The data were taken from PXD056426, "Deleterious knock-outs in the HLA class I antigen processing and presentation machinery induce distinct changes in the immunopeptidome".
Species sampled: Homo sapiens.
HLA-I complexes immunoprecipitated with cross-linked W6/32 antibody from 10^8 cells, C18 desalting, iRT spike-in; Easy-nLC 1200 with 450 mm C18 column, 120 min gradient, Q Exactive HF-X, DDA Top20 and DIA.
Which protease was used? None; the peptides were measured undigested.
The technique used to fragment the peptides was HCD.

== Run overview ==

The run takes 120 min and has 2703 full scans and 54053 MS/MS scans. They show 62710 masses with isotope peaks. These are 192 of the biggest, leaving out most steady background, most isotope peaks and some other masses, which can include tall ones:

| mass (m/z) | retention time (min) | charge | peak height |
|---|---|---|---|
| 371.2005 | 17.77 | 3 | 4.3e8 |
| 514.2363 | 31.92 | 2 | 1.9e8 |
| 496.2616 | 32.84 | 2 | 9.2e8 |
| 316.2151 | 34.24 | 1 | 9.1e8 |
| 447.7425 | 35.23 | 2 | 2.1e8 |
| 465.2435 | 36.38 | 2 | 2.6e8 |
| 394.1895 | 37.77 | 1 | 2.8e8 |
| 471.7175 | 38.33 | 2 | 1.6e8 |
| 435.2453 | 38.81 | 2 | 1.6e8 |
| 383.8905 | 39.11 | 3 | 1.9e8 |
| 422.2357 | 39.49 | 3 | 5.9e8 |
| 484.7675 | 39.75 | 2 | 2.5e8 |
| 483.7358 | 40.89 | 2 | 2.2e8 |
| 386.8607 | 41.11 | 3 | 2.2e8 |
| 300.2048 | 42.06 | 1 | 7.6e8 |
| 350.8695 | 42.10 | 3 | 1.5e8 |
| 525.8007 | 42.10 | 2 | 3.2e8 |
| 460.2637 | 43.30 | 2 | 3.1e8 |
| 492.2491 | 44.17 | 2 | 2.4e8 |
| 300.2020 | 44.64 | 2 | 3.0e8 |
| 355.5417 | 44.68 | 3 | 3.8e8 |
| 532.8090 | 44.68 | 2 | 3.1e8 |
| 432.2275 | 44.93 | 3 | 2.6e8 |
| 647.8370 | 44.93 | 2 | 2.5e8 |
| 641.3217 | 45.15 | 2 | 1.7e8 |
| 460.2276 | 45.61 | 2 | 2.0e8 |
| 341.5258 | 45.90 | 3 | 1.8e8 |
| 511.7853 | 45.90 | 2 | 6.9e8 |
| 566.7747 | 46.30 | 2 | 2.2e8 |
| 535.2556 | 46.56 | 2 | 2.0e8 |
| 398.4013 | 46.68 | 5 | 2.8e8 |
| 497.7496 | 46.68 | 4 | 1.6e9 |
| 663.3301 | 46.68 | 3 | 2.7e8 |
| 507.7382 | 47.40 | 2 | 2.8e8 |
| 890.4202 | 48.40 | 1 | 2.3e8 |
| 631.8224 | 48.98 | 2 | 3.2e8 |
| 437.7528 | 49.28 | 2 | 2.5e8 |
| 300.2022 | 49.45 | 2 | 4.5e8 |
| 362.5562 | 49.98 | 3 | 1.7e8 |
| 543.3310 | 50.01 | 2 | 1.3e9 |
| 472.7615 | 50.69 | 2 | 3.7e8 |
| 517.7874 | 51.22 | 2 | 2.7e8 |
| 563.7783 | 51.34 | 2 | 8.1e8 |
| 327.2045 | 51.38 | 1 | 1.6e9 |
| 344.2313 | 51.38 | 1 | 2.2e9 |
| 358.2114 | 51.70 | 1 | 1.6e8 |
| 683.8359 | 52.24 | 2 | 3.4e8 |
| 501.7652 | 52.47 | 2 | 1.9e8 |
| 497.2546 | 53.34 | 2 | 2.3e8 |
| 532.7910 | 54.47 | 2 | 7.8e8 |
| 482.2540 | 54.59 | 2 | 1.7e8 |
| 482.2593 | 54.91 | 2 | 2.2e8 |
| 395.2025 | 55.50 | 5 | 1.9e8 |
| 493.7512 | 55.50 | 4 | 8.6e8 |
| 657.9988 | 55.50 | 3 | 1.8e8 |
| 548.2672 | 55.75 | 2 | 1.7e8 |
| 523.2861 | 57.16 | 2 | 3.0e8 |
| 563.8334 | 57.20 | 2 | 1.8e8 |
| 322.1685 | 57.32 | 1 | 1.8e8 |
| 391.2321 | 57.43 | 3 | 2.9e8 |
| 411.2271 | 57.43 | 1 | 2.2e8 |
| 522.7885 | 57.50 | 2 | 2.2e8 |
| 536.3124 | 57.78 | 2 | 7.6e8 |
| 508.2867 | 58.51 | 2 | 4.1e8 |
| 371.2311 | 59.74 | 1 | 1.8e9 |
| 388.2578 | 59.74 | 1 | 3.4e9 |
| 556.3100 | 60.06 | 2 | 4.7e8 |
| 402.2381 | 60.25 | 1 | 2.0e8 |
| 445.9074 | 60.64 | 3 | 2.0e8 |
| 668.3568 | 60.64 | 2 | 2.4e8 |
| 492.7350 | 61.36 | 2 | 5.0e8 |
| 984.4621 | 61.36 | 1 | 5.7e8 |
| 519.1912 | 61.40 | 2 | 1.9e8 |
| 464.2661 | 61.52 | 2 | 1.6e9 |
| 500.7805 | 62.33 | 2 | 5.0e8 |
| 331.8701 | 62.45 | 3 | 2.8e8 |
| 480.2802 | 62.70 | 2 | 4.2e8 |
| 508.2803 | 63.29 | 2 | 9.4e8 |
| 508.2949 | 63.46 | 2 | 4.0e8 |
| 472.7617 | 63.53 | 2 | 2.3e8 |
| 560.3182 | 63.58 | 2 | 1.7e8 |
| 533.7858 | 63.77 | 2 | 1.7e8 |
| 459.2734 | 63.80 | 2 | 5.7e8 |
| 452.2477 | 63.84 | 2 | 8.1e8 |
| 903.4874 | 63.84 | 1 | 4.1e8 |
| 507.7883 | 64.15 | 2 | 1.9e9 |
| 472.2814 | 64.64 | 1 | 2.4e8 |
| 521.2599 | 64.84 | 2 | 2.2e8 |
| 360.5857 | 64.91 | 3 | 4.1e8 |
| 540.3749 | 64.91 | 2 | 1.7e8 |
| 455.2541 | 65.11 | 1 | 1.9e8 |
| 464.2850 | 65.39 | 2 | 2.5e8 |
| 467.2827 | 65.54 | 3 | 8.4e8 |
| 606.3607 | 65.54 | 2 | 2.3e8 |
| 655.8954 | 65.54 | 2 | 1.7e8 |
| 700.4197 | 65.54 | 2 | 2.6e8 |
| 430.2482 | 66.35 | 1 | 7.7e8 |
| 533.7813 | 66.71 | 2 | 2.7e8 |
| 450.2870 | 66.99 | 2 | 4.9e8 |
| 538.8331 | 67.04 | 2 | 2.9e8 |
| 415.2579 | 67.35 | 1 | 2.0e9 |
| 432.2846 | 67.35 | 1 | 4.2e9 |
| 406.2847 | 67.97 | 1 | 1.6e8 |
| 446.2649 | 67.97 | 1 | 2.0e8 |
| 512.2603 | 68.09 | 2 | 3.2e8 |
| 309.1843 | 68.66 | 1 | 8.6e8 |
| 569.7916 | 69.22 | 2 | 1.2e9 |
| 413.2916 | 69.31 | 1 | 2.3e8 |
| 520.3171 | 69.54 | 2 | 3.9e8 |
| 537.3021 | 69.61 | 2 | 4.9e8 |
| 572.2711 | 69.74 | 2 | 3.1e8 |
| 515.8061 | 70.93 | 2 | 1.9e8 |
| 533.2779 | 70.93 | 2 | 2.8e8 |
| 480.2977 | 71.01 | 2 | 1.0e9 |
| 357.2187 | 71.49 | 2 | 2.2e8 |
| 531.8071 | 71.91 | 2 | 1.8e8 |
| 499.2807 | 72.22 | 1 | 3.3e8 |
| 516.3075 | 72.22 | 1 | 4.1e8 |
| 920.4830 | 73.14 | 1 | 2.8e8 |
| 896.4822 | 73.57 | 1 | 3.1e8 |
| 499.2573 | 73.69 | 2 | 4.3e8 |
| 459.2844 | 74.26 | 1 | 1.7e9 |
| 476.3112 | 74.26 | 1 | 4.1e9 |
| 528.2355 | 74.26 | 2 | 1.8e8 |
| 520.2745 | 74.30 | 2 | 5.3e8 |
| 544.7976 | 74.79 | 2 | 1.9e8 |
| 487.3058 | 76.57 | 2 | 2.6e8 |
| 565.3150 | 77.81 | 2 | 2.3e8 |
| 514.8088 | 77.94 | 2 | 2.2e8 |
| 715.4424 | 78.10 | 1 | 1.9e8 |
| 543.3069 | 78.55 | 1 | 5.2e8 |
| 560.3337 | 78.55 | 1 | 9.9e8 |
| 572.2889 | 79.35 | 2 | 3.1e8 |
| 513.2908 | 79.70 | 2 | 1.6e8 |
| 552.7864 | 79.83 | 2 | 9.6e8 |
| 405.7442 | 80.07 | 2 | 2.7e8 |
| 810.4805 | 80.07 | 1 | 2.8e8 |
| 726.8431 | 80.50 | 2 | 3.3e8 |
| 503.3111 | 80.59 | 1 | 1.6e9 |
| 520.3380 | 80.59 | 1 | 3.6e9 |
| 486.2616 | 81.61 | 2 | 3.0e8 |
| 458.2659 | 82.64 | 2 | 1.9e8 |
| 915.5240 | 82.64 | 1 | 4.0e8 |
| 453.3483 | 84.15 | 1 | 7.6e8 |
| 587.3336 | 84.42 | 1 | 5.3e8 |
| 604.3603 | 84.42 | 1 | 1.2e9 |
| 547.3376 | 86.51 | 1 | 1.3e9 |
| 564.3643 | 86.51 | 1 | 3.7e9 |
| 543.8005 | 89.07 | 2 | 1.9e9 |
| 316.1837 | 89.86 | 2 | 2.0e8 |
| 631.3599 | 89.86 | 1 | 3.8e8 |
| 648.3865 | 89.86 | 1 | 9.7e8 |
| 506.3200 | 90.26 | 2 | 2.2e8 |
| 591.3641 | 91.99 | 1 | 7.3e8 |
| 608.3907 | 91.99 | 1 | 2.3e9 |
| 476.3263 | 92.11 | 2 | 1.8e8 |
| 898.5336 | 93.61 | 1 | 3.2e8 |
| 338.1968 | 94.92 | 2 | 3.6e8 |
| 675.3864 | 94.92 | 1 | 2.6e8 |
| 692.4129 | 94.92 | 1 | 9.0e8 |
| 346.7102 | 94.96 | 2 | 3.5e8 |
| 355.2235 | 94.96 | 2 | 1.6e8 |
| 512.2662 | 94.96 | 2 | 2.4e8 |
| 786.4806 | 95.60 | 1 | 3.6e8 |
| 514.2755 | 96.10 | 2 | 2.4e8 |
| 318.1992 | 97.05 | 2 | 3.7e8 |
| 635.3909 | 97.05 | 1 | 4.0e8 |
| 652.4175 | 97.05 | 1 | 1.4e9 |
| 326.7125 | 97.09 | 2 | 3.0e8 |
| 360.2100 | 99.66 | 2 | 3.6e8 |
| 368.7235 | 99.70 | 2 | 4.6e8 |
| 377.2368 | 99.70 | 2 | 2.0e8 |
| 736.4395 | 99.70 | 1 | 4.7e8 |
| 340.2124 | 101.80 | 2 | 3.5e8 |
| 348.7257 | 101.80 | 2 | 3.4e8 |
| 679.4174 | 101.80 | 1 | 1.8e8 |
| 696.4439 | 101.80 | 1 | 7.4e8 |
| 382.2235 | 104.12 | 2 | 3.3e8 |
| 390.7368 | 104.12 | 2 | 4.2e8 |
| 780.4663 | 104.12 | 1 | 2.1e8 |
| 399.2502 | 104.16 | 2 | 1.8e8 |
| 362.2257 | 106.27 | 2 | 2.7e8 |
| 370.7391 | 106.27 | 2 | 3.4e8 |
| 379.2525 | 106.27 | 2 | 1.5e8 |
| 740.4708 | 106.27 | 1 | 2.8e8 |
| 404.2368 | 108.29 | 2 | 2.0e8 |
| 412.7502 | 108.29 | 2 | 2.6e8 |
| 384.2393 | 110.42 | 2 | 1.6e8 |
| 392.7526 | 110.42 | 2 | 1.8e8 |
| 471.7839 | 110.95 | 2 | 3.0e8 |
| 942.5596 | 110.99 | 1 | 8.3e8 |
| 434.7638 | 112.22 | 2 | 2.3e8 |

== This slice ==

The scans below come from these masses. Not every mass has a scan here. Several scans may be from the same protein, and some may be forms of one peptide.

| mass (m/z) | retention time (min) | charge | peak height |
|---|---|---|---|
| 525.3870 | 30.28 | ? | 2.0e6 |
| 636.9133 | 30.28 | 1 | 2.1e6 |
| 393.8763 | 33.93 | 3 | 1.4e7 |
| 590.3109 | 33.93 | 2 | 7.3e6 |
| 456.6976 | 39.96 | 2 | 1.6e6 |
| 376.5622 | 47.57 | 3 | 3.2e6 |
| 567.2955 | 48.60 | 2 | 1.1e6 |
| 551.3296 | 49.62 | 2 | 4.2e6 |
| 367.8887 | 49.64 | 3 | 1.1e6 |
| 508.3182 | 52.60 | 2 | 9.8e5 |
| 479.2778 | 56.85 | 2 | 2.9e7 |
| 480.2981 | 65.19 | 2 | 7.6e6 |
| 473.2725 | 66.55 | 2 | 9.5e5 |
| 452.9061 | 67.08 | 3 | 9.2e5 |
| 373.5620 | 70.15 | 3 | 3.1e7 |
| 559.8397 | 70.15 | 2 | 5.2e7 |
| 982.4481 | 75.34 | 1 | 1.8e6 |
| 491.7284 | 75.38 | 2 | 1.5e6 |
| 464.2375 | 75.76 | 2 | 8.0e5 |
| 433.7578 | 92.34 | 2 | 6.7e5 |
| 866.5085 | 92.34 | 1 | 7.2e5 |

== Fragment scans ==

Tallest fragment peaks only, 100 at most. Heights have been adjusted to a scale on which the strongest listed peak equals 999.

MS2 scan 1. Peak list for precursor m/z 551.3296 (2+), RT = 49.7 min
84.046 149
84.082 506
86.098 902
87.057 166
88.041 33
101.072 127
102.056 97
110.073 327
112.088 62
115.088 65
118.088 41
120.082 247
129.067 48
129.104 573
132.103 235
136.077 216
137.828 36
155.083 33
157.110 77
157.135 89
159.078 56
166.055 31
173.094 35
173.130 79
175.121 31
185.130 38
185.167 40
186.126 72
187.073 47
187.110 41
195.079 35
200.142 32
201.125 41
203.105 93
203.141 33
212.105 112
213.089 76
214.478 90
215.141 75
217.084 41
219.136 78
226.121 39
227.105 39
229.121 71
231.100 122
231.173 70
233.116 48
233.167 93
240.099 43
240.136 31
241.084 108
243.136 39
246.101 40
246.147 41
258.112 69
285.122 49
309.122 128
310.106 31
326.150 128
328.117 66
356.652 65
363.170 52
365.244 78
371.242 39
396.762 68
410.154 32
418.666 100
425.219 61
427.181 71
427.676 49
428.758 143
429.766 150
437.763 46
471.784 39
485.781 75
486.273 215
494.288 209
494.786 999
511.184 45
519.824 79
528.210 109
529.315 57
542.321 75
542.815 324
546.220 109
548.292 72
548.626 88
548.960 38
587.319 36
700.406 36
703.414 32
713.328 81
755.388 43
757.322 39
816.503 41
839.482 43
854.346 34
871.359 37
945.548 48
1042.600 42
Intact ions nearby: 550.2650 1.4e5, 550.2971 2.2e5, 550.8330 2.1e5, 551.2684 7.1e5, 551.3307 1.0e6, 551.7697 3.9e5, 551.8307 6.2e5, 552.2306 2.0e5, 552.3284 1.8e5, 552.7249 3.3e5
Best match: RELSTLRNL - high, 99%
Fragment assignments:
84.046: E-18 immonium
86.098: L/I immonium
87.057: N immonium
102.056: E immonium
112.088: R-17 immonium
132.103: y1
229.121: y2-17
246.147: y2
371.242: a3
428.758: b7^2+
485.781: b8^2+
486.273: b4
542.321: parent-18^2+
542.815: parent-17^2+
587.319: b5
700.406: b6
703.414: y6
816.503: y7
839.482: b7-17
945.548: y8

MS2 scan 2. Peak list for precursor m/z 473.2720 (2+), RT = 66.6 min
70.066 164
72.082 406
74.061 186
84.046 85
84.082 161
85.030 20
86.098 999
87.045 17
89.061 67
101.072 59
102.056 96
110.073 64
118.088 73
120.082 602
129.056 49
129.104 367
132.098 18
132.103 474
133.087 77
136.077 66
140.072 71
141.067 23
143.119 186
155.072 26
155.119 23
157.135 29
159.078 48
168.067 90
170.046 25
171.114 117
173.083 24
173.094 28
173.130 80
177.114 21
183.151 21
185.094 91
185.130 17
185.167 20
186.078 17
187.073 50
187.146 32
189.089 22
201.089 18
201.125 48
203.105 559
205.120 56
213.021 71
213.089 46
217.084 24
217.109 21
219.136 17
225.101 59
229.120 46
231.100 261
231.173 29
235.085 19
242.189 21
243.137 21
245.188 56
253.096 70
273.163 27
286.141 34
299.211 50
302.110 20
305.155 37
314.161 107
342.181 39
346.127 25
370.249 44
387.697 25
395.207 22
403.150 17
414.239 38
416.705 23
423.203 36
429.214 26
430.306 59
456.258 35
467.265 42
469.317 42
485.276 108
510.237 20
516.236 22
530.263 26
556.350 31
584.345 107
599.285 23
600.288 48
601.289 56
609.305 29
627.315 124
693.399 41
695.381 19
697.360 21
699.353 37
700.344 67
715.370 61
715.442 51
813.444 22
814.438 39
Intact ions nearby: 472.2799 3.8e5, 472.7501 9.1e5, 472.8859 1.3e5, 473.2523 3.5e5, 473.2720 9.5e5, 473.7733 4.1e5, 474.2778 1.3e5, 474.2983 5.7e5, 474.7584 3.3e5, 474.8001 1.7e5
Best match: TEDGLKAVI - high, 99%
Fragment assignments:
72.082: V immonium
74.061: a1
84.046: E-18 immonium
84.082: K-17 immonium
86.098: L/I immonium
102.056: E immonium
132.103: y1
143.119: int. GL-28
171.114: int. GL
203.105: a2
213.089: b2-18
231.100: b2
231.173: y2
242.189: int. LK
286.141: int. DGL
299.211: int. GLK
346.127: b3
370.249: int. GLKA
403.150: b4
414.239: int. DGLK
430.306: y4
516.236: b5
697.360: b7-18
715.370: b7
715.442: y7
814.438: b8

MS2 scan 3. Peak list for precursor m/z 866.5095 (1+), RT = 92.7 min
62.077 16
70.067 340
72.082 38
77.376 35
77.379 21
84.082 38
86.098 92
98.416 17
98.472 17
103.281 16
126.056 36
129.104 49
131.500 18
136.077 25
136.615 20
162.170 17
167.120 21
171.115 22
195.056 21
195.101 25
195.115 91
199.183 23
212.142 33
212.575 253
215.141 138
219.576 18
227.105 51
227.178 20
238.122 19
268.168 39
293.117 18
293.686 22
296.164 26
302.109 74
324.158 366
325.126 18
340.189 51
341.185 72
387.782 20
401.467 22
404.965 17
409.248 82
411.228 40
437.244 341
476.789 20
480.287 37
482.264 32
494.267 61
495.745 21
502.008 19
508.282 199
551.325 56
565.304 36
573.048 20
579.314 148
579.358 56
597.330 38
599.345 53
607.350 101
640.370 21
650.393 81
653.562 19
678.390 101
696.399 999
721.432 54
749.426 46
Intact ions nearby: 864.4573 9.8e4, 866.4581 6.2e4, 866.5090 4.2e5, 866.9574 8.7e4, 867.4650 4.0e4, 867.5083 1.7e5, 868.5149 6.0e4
Best match: GLPPEIAAV - fairly high, 95%
Fragment assignments:
70.067: P immonium
72.082: V immonium
86.098: L/I immonium
171.115: b2
268.168: b3
324.158: int. PPE
340.189: int. PEI
411.228: int. PEIA
437.244: int. LPPE
482.264: int. PEIAA
494.267: b5
508.282: int. PPEIA
579.314: int. PPEIAA
579.358: a6
599.345: y6
607.350: b6
650.393: a7
678.390: b7
696.399: y7
721.432: a8
749.426: b8

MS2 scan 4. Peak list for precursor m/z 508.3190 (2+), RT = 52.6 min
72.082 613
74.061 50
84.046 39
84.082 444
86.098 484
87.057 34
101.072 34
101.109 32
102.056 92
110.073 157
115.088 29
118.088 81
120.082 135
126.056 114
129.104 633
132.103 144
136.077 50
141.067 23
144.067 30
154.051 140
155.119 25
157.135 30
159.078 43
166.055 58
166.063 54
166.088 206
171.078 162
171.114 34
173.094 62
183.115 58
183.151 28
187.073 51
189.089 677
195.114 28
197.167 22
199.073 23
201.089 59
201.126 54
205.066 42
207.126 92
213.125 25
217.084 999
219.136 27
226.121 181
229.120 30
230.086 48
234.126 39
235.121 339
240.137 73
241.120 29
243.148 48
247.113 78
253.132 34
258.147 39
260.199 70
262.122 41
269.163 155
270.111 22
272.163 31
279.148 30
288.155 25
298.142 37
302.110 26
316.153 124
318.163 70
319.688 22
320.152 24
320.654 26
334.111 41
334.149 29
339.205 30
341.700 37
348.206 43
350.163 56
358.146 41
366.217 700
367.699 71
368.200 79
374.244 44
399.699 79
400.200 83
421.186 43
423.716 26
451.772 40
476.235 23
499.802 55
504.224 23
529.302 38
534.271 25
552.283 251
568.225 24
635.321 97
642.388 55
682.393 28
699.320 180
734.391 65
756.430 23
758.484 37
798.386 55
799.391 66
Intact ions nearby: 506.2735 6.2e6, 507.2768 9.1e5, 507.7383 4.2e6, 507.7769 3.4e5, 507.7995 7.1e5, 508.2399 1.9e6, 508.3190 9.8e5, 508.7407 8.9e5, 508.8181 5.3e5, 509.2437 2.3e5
Best match: unidentified
Several fragments fit a peptide of similar m/z: SEVM(ox)GEPHL/2 at m/z 507.74, with y1 132.103, b2 217.084, y2 269.163, b3 316.153, y3 366.217, y5 552.283, y6 699.320, y7 798.386

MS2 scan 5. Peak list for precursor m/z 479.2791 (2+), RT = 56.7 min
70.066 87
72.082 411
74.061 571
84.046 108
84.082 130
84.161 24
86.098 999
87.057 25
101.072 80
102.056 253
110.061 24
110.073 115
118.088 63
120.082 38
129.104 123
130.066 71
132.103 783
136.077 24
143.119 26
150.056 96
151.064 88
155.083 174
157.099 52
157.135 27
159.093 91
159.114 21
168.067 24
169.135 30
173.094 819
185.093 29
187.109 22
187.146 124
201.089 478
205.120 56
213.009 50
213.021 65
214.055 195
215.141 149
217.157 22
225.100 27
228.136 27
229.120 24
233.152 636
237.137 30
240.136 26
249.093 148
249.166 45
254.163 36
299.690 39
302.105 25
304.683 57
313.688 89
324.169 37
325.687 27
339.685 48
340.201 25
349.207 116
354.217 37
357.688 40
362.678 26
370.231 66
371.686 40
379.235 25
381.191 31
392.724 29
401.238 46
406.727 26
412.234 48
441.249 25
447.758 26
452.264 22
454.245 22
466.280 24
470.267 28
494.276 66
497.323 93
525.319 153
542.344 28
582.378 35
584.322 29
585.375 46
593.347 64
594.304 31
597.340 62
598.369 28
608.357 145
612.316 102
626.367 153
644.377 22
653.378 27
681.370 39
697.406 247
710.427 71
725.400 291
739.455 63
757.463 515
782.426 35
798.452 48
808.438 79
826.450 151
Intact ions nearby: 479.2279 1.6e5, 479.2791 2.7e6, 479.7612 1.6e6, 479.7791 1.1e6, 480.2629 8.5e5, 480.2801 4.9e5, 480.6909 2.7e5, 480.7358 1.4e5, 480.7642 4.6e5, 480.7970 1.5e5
Best match: AEPRGTITL - high, 98%
Fragment assignments:
70.066: P immonium
74.061: T immonium
84.046: E-18 immonium
86.098: L/I immonium
102.056: E immonium
132.103: y1
173.094: a2
201.089: b2
215.141: y2-18
233.152: y2
254.163: int. PR
370.231: y7-18^2+
379.235: y7^2+
412.234: int. PRGT
454.245: b4
470.267: parent-18^2+
525.319: int. PRGTI
584.322: a6
594.304: b6-18
612.316: b6
626.367: int. PRGTIT
697.406: a7
725.400: b7
739.455: y7-18
757.463: y7
798.452: a8
808.438: b8-18
826.450: b8
Probably mixed in: TM(ox)LGVSHVV/2 at m/z 479.76, with y1 118.088, y2 217.157, b2 249.093, y3 354.217, y4 441.249, y6 597.340, y7 710.427

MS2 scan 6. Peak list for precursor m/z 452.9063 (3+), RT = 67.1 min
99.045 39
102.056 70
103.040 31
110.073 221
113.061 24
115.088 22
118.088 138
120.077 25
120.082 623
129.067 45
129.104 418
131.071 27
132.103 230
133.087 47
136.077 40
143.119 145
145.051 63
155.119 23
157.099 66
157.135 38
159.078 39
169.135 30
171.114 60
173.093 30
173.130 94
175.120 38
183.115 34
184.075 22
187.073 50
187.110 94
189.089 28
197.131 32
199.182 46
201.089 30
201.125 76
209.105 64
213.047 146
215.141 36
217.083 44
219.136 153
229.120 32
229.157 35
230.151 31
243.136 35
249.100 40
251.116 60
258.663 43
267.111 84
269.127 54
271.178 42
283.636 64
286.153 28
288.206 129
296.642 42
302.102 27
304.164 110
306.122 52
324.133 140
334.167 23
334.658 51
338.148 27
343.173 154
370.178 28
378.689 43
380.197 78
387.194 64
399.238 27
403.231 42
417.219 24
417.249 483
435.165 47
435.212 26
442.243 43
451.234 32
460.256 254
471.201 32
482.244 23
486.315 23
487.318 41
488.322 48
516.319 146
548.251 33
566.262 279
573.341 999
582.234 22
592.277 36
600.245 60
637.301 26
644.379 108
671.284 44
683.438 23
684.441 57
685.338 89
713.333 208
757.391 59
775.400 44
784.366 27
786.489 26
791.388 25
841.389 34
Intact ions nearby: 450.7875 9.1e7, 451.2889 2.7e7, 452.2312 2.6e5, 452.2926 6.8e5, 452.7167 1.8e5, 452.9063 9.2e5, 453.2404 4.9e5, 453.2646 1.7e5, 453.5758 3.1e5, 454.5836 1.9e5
Best match: IEHADFAGVERL - high, 99%
Fragment assignments:
102.056: E immonium
110.073: H immonium
120.082: F immonium
129.067: int. AG
129.104: int. GV-28
132.103: y1
157.099: int. GV
159.078: int. AD-28
187.073: int. AD
201.125: int. VE-28
209.105: int. HA
215.141: a2
229.120: int. VE
243.136: b2
249.100: int. EH-18
258.663: y4^2+
267.111: int. EH
271.178: y2-17
283.636: b5^2+
286.153: int. ER
288.206: y2
324.133: int. HAD
338.148: int. EHA
380.197: b3
399.238: y3-18
417.249: y3
442.243: int. GVER
451.234: b4
471.201: int. HADF
516.319: y4
548.251: b5-18
566.262: b5
573.341: y5
644.379: y6
685.338: a6
713.333: b6
784.366: b7
841.389: b8

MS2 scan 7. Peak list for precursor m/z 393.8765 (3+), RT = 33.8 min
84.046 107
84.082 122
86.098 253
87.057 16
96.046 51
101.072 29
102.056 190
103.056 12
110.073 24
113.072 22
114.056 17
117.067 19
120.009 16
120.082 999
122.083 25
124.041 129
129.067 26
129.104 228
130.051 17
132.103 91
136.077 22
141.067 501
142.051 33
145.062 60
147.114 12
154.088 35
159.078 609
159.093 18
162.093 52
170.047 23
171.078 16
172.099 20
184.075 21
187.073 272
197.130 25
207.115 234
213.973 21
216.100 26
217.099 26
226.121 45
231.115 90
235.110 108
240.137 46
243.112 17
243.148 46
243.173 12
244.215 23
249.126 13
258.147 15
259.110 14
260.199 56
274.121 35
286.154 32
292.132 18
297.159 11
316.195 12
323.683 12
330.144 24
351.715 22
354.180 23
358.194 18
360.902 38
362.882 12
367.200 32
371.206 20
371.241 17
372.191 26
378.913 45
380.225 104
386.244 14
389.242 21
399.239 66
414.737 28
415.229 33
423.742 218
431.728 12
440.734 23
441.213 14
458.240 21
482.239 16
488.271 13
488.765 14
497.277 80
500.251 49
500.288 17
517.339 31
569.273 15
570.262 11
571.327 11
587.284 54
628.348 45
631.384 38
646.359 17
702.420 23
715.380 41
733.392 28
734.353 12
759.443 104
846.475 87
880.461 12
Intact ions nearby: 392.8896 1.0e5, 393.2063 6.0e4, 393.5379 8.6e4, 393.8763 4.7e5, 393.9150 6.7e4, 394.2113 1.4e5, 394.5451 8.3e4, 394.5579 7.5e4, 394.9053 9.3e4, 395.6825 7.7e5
Best match: GEFSGANKEKL - high, 99%
Fragment assignments:
84.046: E-18 immonium
84.082: K-17 immonium
86.098: L/I immonium
87.057: N immonium
101.072: int. GA-28
102.056: E immonium
117.067: int. SG-28
120.082: F immonium
129.067: int. GA
132.103: y1
145.062: int. SG
159.078: a2
187.073: b2
207.115: int. FS-28
216.100: int. SGA
217.099: int. FS-18
235.110: int. FS
240.137: int. KE-18
243.112: int. GAN
243.148: int. NK
243.173: y2-17
258.147: int. KE
260.199: y2
274.121: int. FSG-18
292.132: int. FSG
316.195: y5^2+
330.144: int. SGAN
351.715: y6^2+
354.180: int. NKE-18
371.206: int. GANK
372.191: int. NKE
380.225: y7^2+
386.244: int. KEK
389.242: y3
414.737: y8-18^2+
415.229: y8-17^2+
423.742: y8^2+
488.271: y9-18^2+
488.765: y9-17^2+
497.277: y9^2+
500.288: int. NKEK
517.339: y4
631.384: y5
702.420: y6
759.443: y7
846.475: y8

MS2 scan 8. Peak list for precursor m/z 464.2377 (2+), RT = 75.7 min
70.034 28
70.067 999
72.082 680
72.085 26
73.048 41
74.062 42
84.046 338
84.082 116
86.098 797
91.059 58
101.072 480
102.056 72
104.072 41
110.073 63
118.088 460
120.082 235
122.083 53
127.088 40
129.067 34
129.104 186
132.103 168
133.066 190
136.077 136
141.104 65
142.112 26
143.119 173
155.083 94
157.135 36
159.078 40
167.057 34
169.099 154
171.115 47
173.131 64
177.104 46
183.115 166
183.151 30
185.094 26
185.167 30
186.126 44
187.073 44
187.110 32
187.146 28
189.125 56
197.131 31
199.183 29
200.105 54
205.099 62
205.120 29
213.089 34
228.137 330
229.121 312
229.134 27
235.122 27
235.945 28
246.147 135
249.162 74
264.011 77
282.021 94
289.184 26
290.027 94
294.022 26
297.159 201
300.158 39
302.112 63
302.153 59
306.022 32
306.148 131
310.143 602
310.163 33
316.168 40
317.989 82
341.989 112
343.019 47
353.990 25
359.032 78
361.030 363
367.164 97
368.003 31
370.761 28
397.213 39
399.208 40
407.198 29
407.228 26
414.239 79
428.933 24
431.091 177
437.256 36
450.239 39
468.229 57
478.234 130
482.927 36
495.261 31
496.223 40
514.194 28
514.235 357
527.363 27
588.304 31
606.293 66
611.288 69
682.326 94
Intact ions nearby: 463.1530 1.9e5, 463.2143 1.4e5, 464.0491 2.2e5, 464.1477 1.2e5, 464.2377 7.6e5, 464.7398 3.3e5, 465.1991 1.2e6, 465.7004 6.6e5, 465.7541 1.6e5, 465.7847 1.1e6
Best match: FGPPDPAQV - high, 99%
Fragment assignments:
70.067: P immonium
72.082: V immonium
84.046: Q-17 immonium
101.072: Q immonium
118.088: y1
120.082: F immonium
177.104: a2
205.099: b2
228.137: y2-18
229.121: y2-17
246.147: y2
297.159: int. PAQ
300.158: y3-17
302.153: b3
310.143: int. PPD
367.164: int. GPPD
397.213: y4-17
399.208: b4
407.198: int. PPDP
414.239: y4
478.234: int. PPDPA
496.223: b5-18
514.235: b5
606.293: int. PPDPAQ
611.288: b6
682.326: b7

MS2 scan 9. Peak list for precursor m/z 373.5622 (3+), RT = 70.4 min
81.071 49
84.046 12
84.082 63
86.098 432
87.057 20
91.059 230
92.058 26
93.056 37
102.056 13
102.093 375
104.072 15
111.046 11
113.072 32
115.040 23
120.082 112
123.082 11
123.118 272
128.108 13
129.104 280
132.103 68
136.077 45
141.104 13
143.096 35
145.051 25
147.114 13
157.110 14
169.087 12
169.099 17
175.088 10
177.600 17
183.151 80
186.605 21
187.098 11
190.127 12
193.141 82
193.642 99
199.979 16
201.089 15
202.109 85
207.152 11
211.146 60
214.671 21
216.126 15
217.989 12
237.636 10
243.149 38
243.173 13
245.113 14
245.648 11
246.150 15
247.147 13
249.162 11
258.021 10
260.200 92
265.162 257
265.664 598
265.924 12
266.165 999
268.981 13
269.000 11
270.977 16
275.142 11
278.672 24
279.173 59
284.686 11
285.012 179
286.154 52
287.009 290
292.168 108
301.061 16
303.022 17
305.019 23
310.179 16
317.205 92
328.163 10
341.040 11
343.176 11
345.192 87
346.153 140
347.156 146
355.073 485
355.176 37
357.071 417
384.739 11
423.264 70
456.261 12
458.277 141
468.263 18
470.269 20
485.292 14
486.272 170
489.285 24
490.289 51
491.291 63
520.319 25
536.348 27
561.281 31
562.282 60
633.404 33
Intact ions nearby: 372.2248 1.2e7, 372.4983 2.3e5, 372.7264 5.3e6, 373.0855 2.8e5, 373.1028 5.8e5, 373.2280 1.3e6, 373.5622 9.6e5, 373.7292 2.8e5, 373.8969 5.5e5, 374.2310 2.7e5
Best match: RESLPIYKL - high, 99%
Fragment assignments:
84.046: E-18 immonium
84.082: K-17 immonium
86.098: L/I immonium
102.056: E immonium
132.103: y1
136.077: Y immonium
187.098: b3^2+
243.173: y2-17
260.200: y2
286.154: b2
292.168: b5^2+
317.205: y5^2+
345.192: a3
355.176: b3-18
423.264: y3
458.277: a4
468.263: b4-18
486.272: b4
536.348: y4
633.404: y5

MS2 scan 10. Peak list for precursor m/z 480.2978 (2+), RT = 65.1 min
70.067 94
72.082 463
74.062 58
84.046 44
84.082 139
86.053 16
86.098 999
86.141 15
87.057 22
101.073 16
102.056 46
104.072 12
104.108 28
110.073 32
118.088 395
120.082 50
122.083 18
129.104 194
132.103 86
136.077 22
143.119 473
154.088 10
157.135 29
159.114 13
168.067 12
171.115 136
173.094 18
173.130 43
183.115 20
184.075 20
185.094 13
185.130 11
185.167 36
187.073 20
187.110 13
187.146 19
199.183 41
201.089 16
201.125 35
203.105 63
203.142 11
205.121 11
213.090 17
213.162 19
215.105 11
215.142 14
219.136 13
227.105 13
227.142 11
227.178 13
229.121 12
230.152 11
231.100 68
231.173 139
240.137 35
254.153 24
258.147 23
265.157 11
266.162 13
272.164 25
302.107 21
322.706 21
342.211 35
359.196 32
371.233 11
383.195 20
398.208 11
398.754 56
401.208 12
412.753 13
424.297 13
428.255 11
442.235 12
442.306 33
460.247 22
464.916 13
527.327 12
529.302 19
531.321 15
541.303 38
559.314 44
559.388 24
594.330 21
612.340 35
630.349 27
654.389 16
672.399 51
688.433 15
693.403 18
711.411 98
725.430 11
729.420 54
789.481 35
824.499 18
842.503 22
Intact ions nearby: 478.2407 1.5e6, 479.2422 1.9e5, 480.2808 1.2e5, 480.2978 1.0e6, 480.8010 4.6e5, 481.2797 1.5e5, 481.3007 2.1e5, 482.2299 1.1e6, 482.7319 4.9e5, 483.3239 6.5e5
Best match: GLTEKTVLV - high, 99%
Fragment assignments:
72.082: V immonium
74.062: T immonium
84.046: E-18 immonium
84.082: K-17 immonium
86.098: L/I immonium
102.056: E immonium
118.088: y1
143.119: a2
171.115: b2
173.130: int. TV-28
183.115: int. TV-18
187.146: int. LT-28
201.125: int. TV
203.105: int. TE-28
213.090: int. TE-18
213.162: y2-18
215.142: int. LT
230.152: int. KT
231.100: int. TE
231.173: y2
240.137: int. EK-18
254.153: b3-18
258.147: int. EK
265.157: b5^2+
272.164: b3
359.196: int. TEK
383.195: b4-18
401.208: b4
412.753: b8-18^2+
442.306: int. KTVL
460.247: int. TEKT
529.302: b5
559.388: y5
612.340: b6-18
630.349: b6
688.433: y6
711.411: b7-18
729.420: b7
789.481: y7
824.499: b8-18
842.503: b8

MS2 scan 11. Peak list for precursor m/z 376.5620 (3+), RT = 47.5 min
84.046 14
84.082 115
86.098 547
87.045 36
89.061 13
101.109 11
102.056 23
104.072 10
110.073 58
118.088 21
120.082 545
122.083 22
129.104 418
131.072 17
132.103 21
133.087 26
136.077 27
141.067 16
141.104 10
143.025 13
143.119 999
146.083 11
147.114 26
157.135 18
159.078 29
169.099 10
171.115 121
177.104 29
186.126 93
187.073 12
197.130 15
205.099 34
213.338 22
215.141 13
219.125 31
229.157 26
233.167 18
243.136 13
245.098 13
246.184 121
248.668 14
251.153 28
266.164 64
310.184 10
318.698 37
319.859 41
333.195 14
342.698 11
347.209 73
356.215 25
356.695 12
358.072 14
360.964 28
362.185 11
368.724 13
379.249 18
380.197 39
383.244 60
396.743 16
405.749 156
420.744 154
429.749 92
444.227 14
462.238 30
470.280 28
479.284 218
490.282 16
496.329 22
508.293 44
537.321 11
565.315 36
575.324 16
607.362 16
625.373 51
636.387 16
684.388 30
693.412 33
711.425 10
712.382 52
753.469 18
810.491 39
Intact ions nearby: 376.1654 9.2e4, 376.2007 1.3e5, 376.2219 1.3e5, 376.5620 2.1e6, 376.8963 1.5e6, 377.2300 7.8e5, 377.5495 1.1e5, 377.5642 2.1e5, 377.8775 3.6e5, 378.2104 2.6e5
Best match: GLFGKELHKV - high, 99%
Fragment assignments:
84.046: E-18 immonium
84.082: K-17 immonium
86.098: L/I immonium
101.109: K immonium
102.056: E immonium
110.073: H immonium
118.088: y1
120.082: F immonium
143.119: a2
171.115: b2
177.104: int. FG-28
186.126: int. GK
205.099: int. FG
215.141: int. EL-28
229.157: y2-17
243.136: int. EL
246.184: y2
248.668: y4^2+
251.153: int. LH
266.164: int. HK
319.859: y8^3+
333.195: int. FGK
362.185: int. ELH-18
368.724: y6-17^2+
379.249: int. LHK
380.197: int. ELH
383.244: y3
396.743: y7-18^2+
405.749: y7^2+
462.238: int. FGKE
470.280: y8-18^2+
479.284: y8^2+
496.329: y4
508.293: int. KELH
607.362: y5-18
625.373: y5
753.469: y6
810.491: y7

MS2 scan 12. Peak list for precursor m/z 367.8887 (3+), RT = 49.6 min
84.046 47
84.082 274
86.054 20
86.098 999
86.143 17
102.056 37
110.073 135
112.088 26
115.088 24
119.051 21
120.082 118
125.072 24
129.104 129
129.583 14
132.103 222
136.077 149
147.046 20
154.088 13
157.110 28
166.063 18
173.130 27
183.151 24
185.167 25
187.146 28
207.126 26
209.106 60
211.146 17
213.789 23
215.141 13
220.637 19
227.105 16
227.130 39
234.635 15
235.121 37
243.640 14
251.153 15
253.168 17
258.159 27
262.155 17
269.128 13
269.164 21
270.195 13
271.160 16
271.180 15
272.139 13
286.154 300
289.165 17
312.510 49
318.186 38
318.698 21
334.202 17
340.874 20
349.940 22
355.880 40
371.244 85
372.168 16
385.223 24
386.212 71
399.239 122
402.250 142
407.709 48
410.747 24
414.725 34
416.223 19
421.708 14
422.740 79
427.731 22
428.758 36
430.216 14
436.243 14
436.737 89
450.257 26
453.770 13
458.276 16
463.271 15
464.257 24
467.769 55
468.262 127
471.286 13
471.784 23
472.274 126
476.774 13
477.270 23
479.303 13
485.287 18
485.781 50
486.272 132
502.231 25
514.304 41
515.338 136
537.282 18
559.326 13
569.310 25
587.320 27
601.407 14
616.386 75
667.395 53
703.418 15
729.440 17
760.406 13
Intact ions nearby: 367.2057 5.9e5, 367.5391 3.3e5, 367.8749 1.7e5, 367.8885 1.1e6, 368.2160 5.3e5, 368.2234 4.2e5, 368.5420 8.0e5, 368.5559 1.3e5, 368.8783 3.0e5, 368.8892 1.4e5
The same neutral mass as scan 1, at another charge and at about the same time. Recurring here: that scan's b4, b5, b7^2+, b8^2+, y1 and y6.
Best match: RELSTLRNL - high, 99%
Fragment assignments:
84.046: E-18 immonium
86.098: L/I immonium
102.056: E immonium
112.088: R-17 immonium
132.103: y1
187.146: int. TL-28
215.141: int. TL
234.635: b4-18^2+
243.640: b4^2+
258.159: a2
269.128: b2-17
270.195: int. LR
286.154: b2
371.244: a3
385.223: y3-17
399.239: b3
402.250: y3
428.758: b7^2+
458.276: a4
468.262: b4-18
476.774: b8-18^2+
477.270: b8-17^2+
485.287: int. TLRN
485.781: b8^2+
486.272: b4
515.338: y4
559.326: a5
569.310: b5-18
587.320: b5
616.386: y5
703.418: y6

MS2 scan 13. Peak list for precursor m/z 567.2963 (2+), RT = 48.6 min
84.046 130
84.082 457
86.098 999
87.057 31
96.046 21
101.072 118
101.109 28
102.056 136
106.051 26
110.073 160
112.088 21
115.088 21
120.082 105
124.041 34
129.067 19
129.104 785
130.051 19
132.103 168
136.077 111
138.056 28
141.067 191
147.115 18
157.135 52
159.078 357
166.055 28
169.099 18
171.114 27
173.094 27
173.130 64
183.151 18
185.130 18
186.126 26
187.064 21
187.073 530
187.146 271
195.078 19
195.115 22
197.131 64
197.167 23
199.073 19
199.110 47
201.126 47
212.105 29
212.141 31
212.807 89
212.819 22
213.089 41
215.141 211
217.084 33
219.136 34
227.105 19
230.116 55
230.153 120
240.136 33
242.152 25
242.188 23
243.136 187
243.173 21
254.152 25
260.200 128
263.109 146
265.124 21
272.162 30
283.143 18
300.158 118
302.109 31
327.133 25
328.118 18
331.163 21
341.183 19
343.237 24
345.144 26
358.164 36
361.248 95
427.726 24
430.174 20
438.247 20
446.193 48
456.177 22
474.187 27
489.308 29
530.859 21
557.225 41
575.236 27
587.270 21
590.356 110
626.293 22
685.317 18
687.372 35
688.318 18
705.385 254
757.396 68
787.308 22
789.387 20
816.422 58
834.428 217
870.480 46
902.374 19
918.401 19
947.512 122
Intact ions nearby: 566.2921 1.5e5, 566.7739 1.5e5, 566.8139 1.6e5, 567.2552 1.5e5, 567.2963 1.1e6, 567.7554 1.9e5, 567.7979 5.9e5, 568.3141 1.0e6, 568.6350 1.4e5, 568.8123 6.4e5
Best match: GELEDTQTKL - high, 99%
Fragment assignments:
84.046: E-18 immonium
84.082: K-17 immonium
86.098: L/I immonium
101.072: Q immonium
101.109: K immonium
102.056: E immonium
132.103: y1
159.078: a2
187.073: b2
242.188: y2-18
243.173: y2-17
260.200: y2
272.162: a3
300.158: b3
327.133: int. DTQ-18
331.163: int. TQT
343.237: y3-18
345.144: int. DTQ
358.164: int. LED
361.248: y3
446.193: int. DTQT
474.187: int. EDTQ
489.308: y4
590.356: y5
687.372: y6-18
705.385: y6
816.422: y7-18
834.428: y7
947.512: y8

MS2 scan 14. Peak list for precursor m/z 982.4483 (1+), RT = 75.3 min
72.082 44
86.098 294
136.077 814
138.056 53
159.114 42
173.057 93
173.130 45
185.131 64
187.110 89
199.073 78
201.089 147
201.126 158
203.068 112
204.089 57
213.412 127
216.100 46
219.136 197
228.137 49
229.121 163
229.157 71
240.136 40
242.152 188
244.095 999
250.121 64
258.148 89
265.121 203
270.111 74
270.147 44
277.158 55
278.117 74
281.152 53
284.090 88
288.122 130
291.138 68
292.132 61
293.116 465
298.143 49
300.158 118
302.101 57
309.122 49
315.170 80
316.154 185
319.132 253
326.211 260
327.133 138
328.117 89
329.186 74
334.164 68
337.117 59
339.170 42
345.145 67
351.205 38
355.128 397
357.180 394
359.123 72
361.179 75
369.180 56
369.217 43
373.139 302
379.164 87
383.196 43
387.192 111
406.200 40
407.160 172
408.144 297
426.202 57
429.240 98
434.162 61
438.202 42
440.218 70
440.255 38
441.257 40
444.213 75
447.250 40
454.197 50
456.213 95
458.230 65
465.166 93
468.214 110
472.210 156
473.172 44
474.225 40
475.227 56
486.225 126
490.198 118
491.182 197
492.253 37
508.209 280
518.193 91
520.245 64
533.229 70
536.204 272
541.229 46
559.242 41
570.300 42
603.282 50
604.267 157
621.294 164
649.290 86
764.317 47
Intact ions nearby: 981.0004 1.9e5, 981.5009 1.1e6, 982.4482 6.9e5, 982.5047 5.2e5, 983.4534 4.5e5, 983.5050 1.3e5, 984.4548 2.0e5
Best match: YEDGALDSL - high, 99%
Fragment assignments:
86.098: L/I immonium
136.077: Y immonium
201.126: y2-18
219.136: y2
242.152: int. GAL
244.095: int. DGA
265.121: a2
284.090: int. EDG-18
293.116: b2
300.158: int. ALD
302.101: int. EDG
316.154: y3-18
334.164: y3
357.180: int. DGAL
373.139: int. EDGA
387.192: int. ALDS
408.144: b3
429.240: y4-18
447.250: y4
465.166: b4
508.209: a5
518.193: b5-18
536.204: b5
621.294: a6
649.290: b6
764.317: b7

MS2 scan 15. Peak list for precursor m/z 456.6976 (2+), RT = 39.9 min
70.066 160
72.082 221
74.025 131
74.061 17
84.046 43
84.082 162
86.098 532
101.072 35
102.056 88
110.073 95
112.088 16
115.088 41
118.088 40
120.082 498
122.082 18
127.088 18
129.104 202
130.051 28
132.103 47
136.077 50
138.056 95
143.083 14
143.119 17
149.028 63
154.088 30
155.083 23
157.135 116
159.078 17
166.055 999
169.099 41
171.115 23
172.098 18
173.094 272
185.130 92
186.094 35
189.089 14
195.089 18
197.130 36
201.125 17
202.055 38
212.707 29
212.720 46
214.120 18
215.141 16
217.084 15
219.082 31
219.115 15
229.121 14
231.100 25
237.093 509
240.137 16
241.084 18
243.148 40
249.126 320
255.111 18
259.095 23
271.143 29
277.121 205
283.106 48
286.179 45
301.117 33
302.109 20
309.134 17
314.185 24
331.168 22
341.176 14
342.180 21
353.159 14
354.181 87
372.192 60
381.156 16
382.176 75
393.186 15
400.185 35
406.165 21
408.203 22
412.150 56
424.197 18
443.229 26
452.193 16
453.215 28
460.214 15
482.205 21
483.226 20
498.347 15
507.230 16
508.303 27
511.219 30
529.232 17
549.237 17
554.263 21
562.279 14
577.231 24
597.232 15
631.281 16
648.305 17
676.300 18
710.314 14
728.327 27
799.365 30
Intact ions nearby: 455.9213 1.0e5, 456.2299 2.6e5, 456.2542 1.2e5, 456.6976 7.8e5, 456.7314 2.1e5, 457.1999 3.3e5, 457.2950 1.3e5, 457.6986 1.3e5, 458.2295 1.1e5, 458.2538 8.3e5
Best match: FEEGGGVAM(ox) - high, 99%
Fragment assignments:
72.082: V immonium
84.046: E-18 immonium
102.056: E immonium
120.082: F immonium
143.119: int. VA-28
166.055: y1
171.115: int. VA
173.094: y2-64
214.120: int. GGV
219.082: y2-18
231.100: int. EE-28
237.093: y2
241.084: int. EE-18
249.126: a2
259.095: int. EE
271.143: int. GGGV
277.121: b2
301.117: int. EGGG
393.186: y4
406.165: b3
443.229: y6-64
507.230: y6
549.237: a6
577.231: b6
648.305: a7
676.300: b7

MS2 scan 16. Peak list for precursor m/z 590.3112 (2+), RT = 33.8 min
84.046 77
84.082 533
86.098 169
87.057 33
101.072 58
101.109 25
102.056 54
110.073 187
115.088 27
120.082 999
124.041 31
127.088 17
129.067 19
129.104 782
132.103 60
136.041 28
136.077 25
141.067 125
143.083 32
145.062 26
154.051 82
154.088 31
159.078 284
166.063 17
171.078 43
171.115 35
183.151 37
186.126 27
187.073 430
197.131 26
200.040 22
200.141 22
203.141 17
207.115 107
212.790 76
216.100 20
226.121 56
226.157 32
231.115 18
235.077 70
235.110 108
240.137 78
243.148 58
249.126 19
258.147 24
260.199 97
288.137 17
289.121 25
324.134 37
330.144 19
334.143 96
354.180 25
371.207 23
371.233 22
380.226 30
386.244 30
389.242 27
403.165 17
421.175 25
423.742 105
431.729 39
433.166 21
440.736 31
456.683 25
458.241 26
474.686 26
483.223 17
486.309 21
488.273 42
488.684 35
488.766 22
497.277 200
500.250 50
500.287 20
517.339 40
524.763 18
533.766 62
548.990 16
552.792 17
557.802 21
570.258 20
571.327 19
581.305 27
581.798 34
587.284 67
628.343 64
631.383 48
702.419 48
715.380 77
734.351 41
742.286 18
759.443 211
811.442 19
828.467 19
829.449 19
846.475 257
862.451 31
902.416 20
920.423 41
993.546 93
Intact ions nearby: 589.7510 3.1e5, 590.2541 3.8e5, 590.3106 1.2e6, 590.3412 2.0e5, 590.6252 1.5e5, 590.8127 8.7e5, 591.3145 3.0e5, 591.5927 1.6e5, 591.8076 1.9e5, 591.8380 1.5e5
Same neutral mass as scan 7, at another charge and at about the same time. Recurring here: that scan's y4, y5, y6, y7, y7^2+, y8, y8^2+ and y9^2+.
Best match: GEFSGANKEKL - high, 99%
Fragment assignments:
84.046: E-18 immonium
84.082: K-17 immonium
86.098: L/I immonium
87.057: N immonium
101.072: int. GA-28
101.109: K immonium
102.056: E immonium
120.082: F immonium
129.067: int. GA
132.103: y1
145.062: int. SG
159.078: a2
187.073: b2
207.115: int. FS-28
216.100: int. SGA
235.110: int. FS
240.137: int. KE-18
243.148: int. NK
258.147: int. KE
260.199: y2
330.144: int. SGAN
334.143: b3
371.207: int. GANK
371.233: y3-18
380.226: y7^2+
386.244: int. KEK
389.242: y3
403.165: b4-18
421.175: b4
423.742: y8^2+
488.273: y9-18^2+
488.766: y9-17^2+
497.277: y9^2+
500.287: int. NKEK
517.339: y4
524.763: b10^2+
552.792: y10-18^2+
581.305: parent-18^2+
581.798: parent-17^2+
631.383: y5
702.419: y6
759.443: y7
828.467: y8-18
829.449: y8-17
846.475: y8
902.416: b9-18
920.423: b9
993.546: y9

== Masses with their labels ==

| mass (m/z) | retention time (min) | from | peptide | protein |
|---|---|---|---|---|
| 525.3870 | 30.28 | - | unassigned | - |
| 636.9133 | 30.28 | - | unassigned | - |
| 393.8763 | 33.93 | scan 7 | GEFSGANKEKL | TXN |
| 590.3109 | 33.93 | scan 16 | GEFSGANKEKL | TXN |
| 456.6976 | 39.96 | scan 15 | FEEGGGVAM(ox) | IDH1 |
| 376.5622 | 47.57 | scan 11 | GLFGKELHKV | OSBPL2 (or a close relative) |
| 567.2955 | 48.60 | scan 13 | GELEDTQTKL | CCDC18 |
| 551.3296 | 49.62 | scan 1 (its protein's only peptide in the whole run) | RELSTLRNL | CEBPB (rests on one peptide) |
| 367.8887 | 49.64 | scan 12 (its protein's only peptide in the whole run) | RELSTLRNL | CEBPB (rests on one peptide) |
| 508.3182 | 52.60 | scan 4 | unassigned | - |
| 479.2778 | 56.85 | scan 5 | AEPRGTITL | OSBPL2 |
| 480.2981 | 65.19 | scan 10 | GLTEKTVLV | KIF4A (or a close relative) |
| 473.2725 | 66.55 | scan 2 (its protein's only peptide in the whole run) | TEDGLKAVI | KLHL11 (rests on one peptide) |
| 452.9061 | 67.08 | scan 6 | IEHADFAGVERL | CCT2 |
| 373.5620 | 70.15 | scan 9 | RESLPIYKL | DHX8 |
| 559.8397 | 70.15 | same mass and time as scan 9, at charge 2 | RESLPIYKL | DHX8 |
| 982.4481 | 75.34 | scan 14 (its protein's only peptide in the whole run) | YEDGALDSL | IRAK1 (rests on one peptide) |
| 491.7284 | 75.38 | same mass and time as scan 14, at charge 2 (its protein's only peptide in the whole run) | YEDGALDSL | IRAK1 (rests on one peptide) |
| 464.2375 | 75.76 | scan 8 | FGPPDPAQV | ADGRL2 |
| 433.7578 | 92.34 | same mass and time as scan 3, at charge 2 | GLPPEIAAV | TGS1 |
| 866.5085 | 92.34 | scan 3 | GLPPEIAAV | TGS1 |

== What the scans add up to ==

- Scans 5 and 11: 2 peptides of Oxysterol-binding protein-related protein 2 (OSBPL2, Q9H1P3). These scans cover residues 213-221 and 274-283 of its 480 residues. 1 of the peptides could also come from a close relative.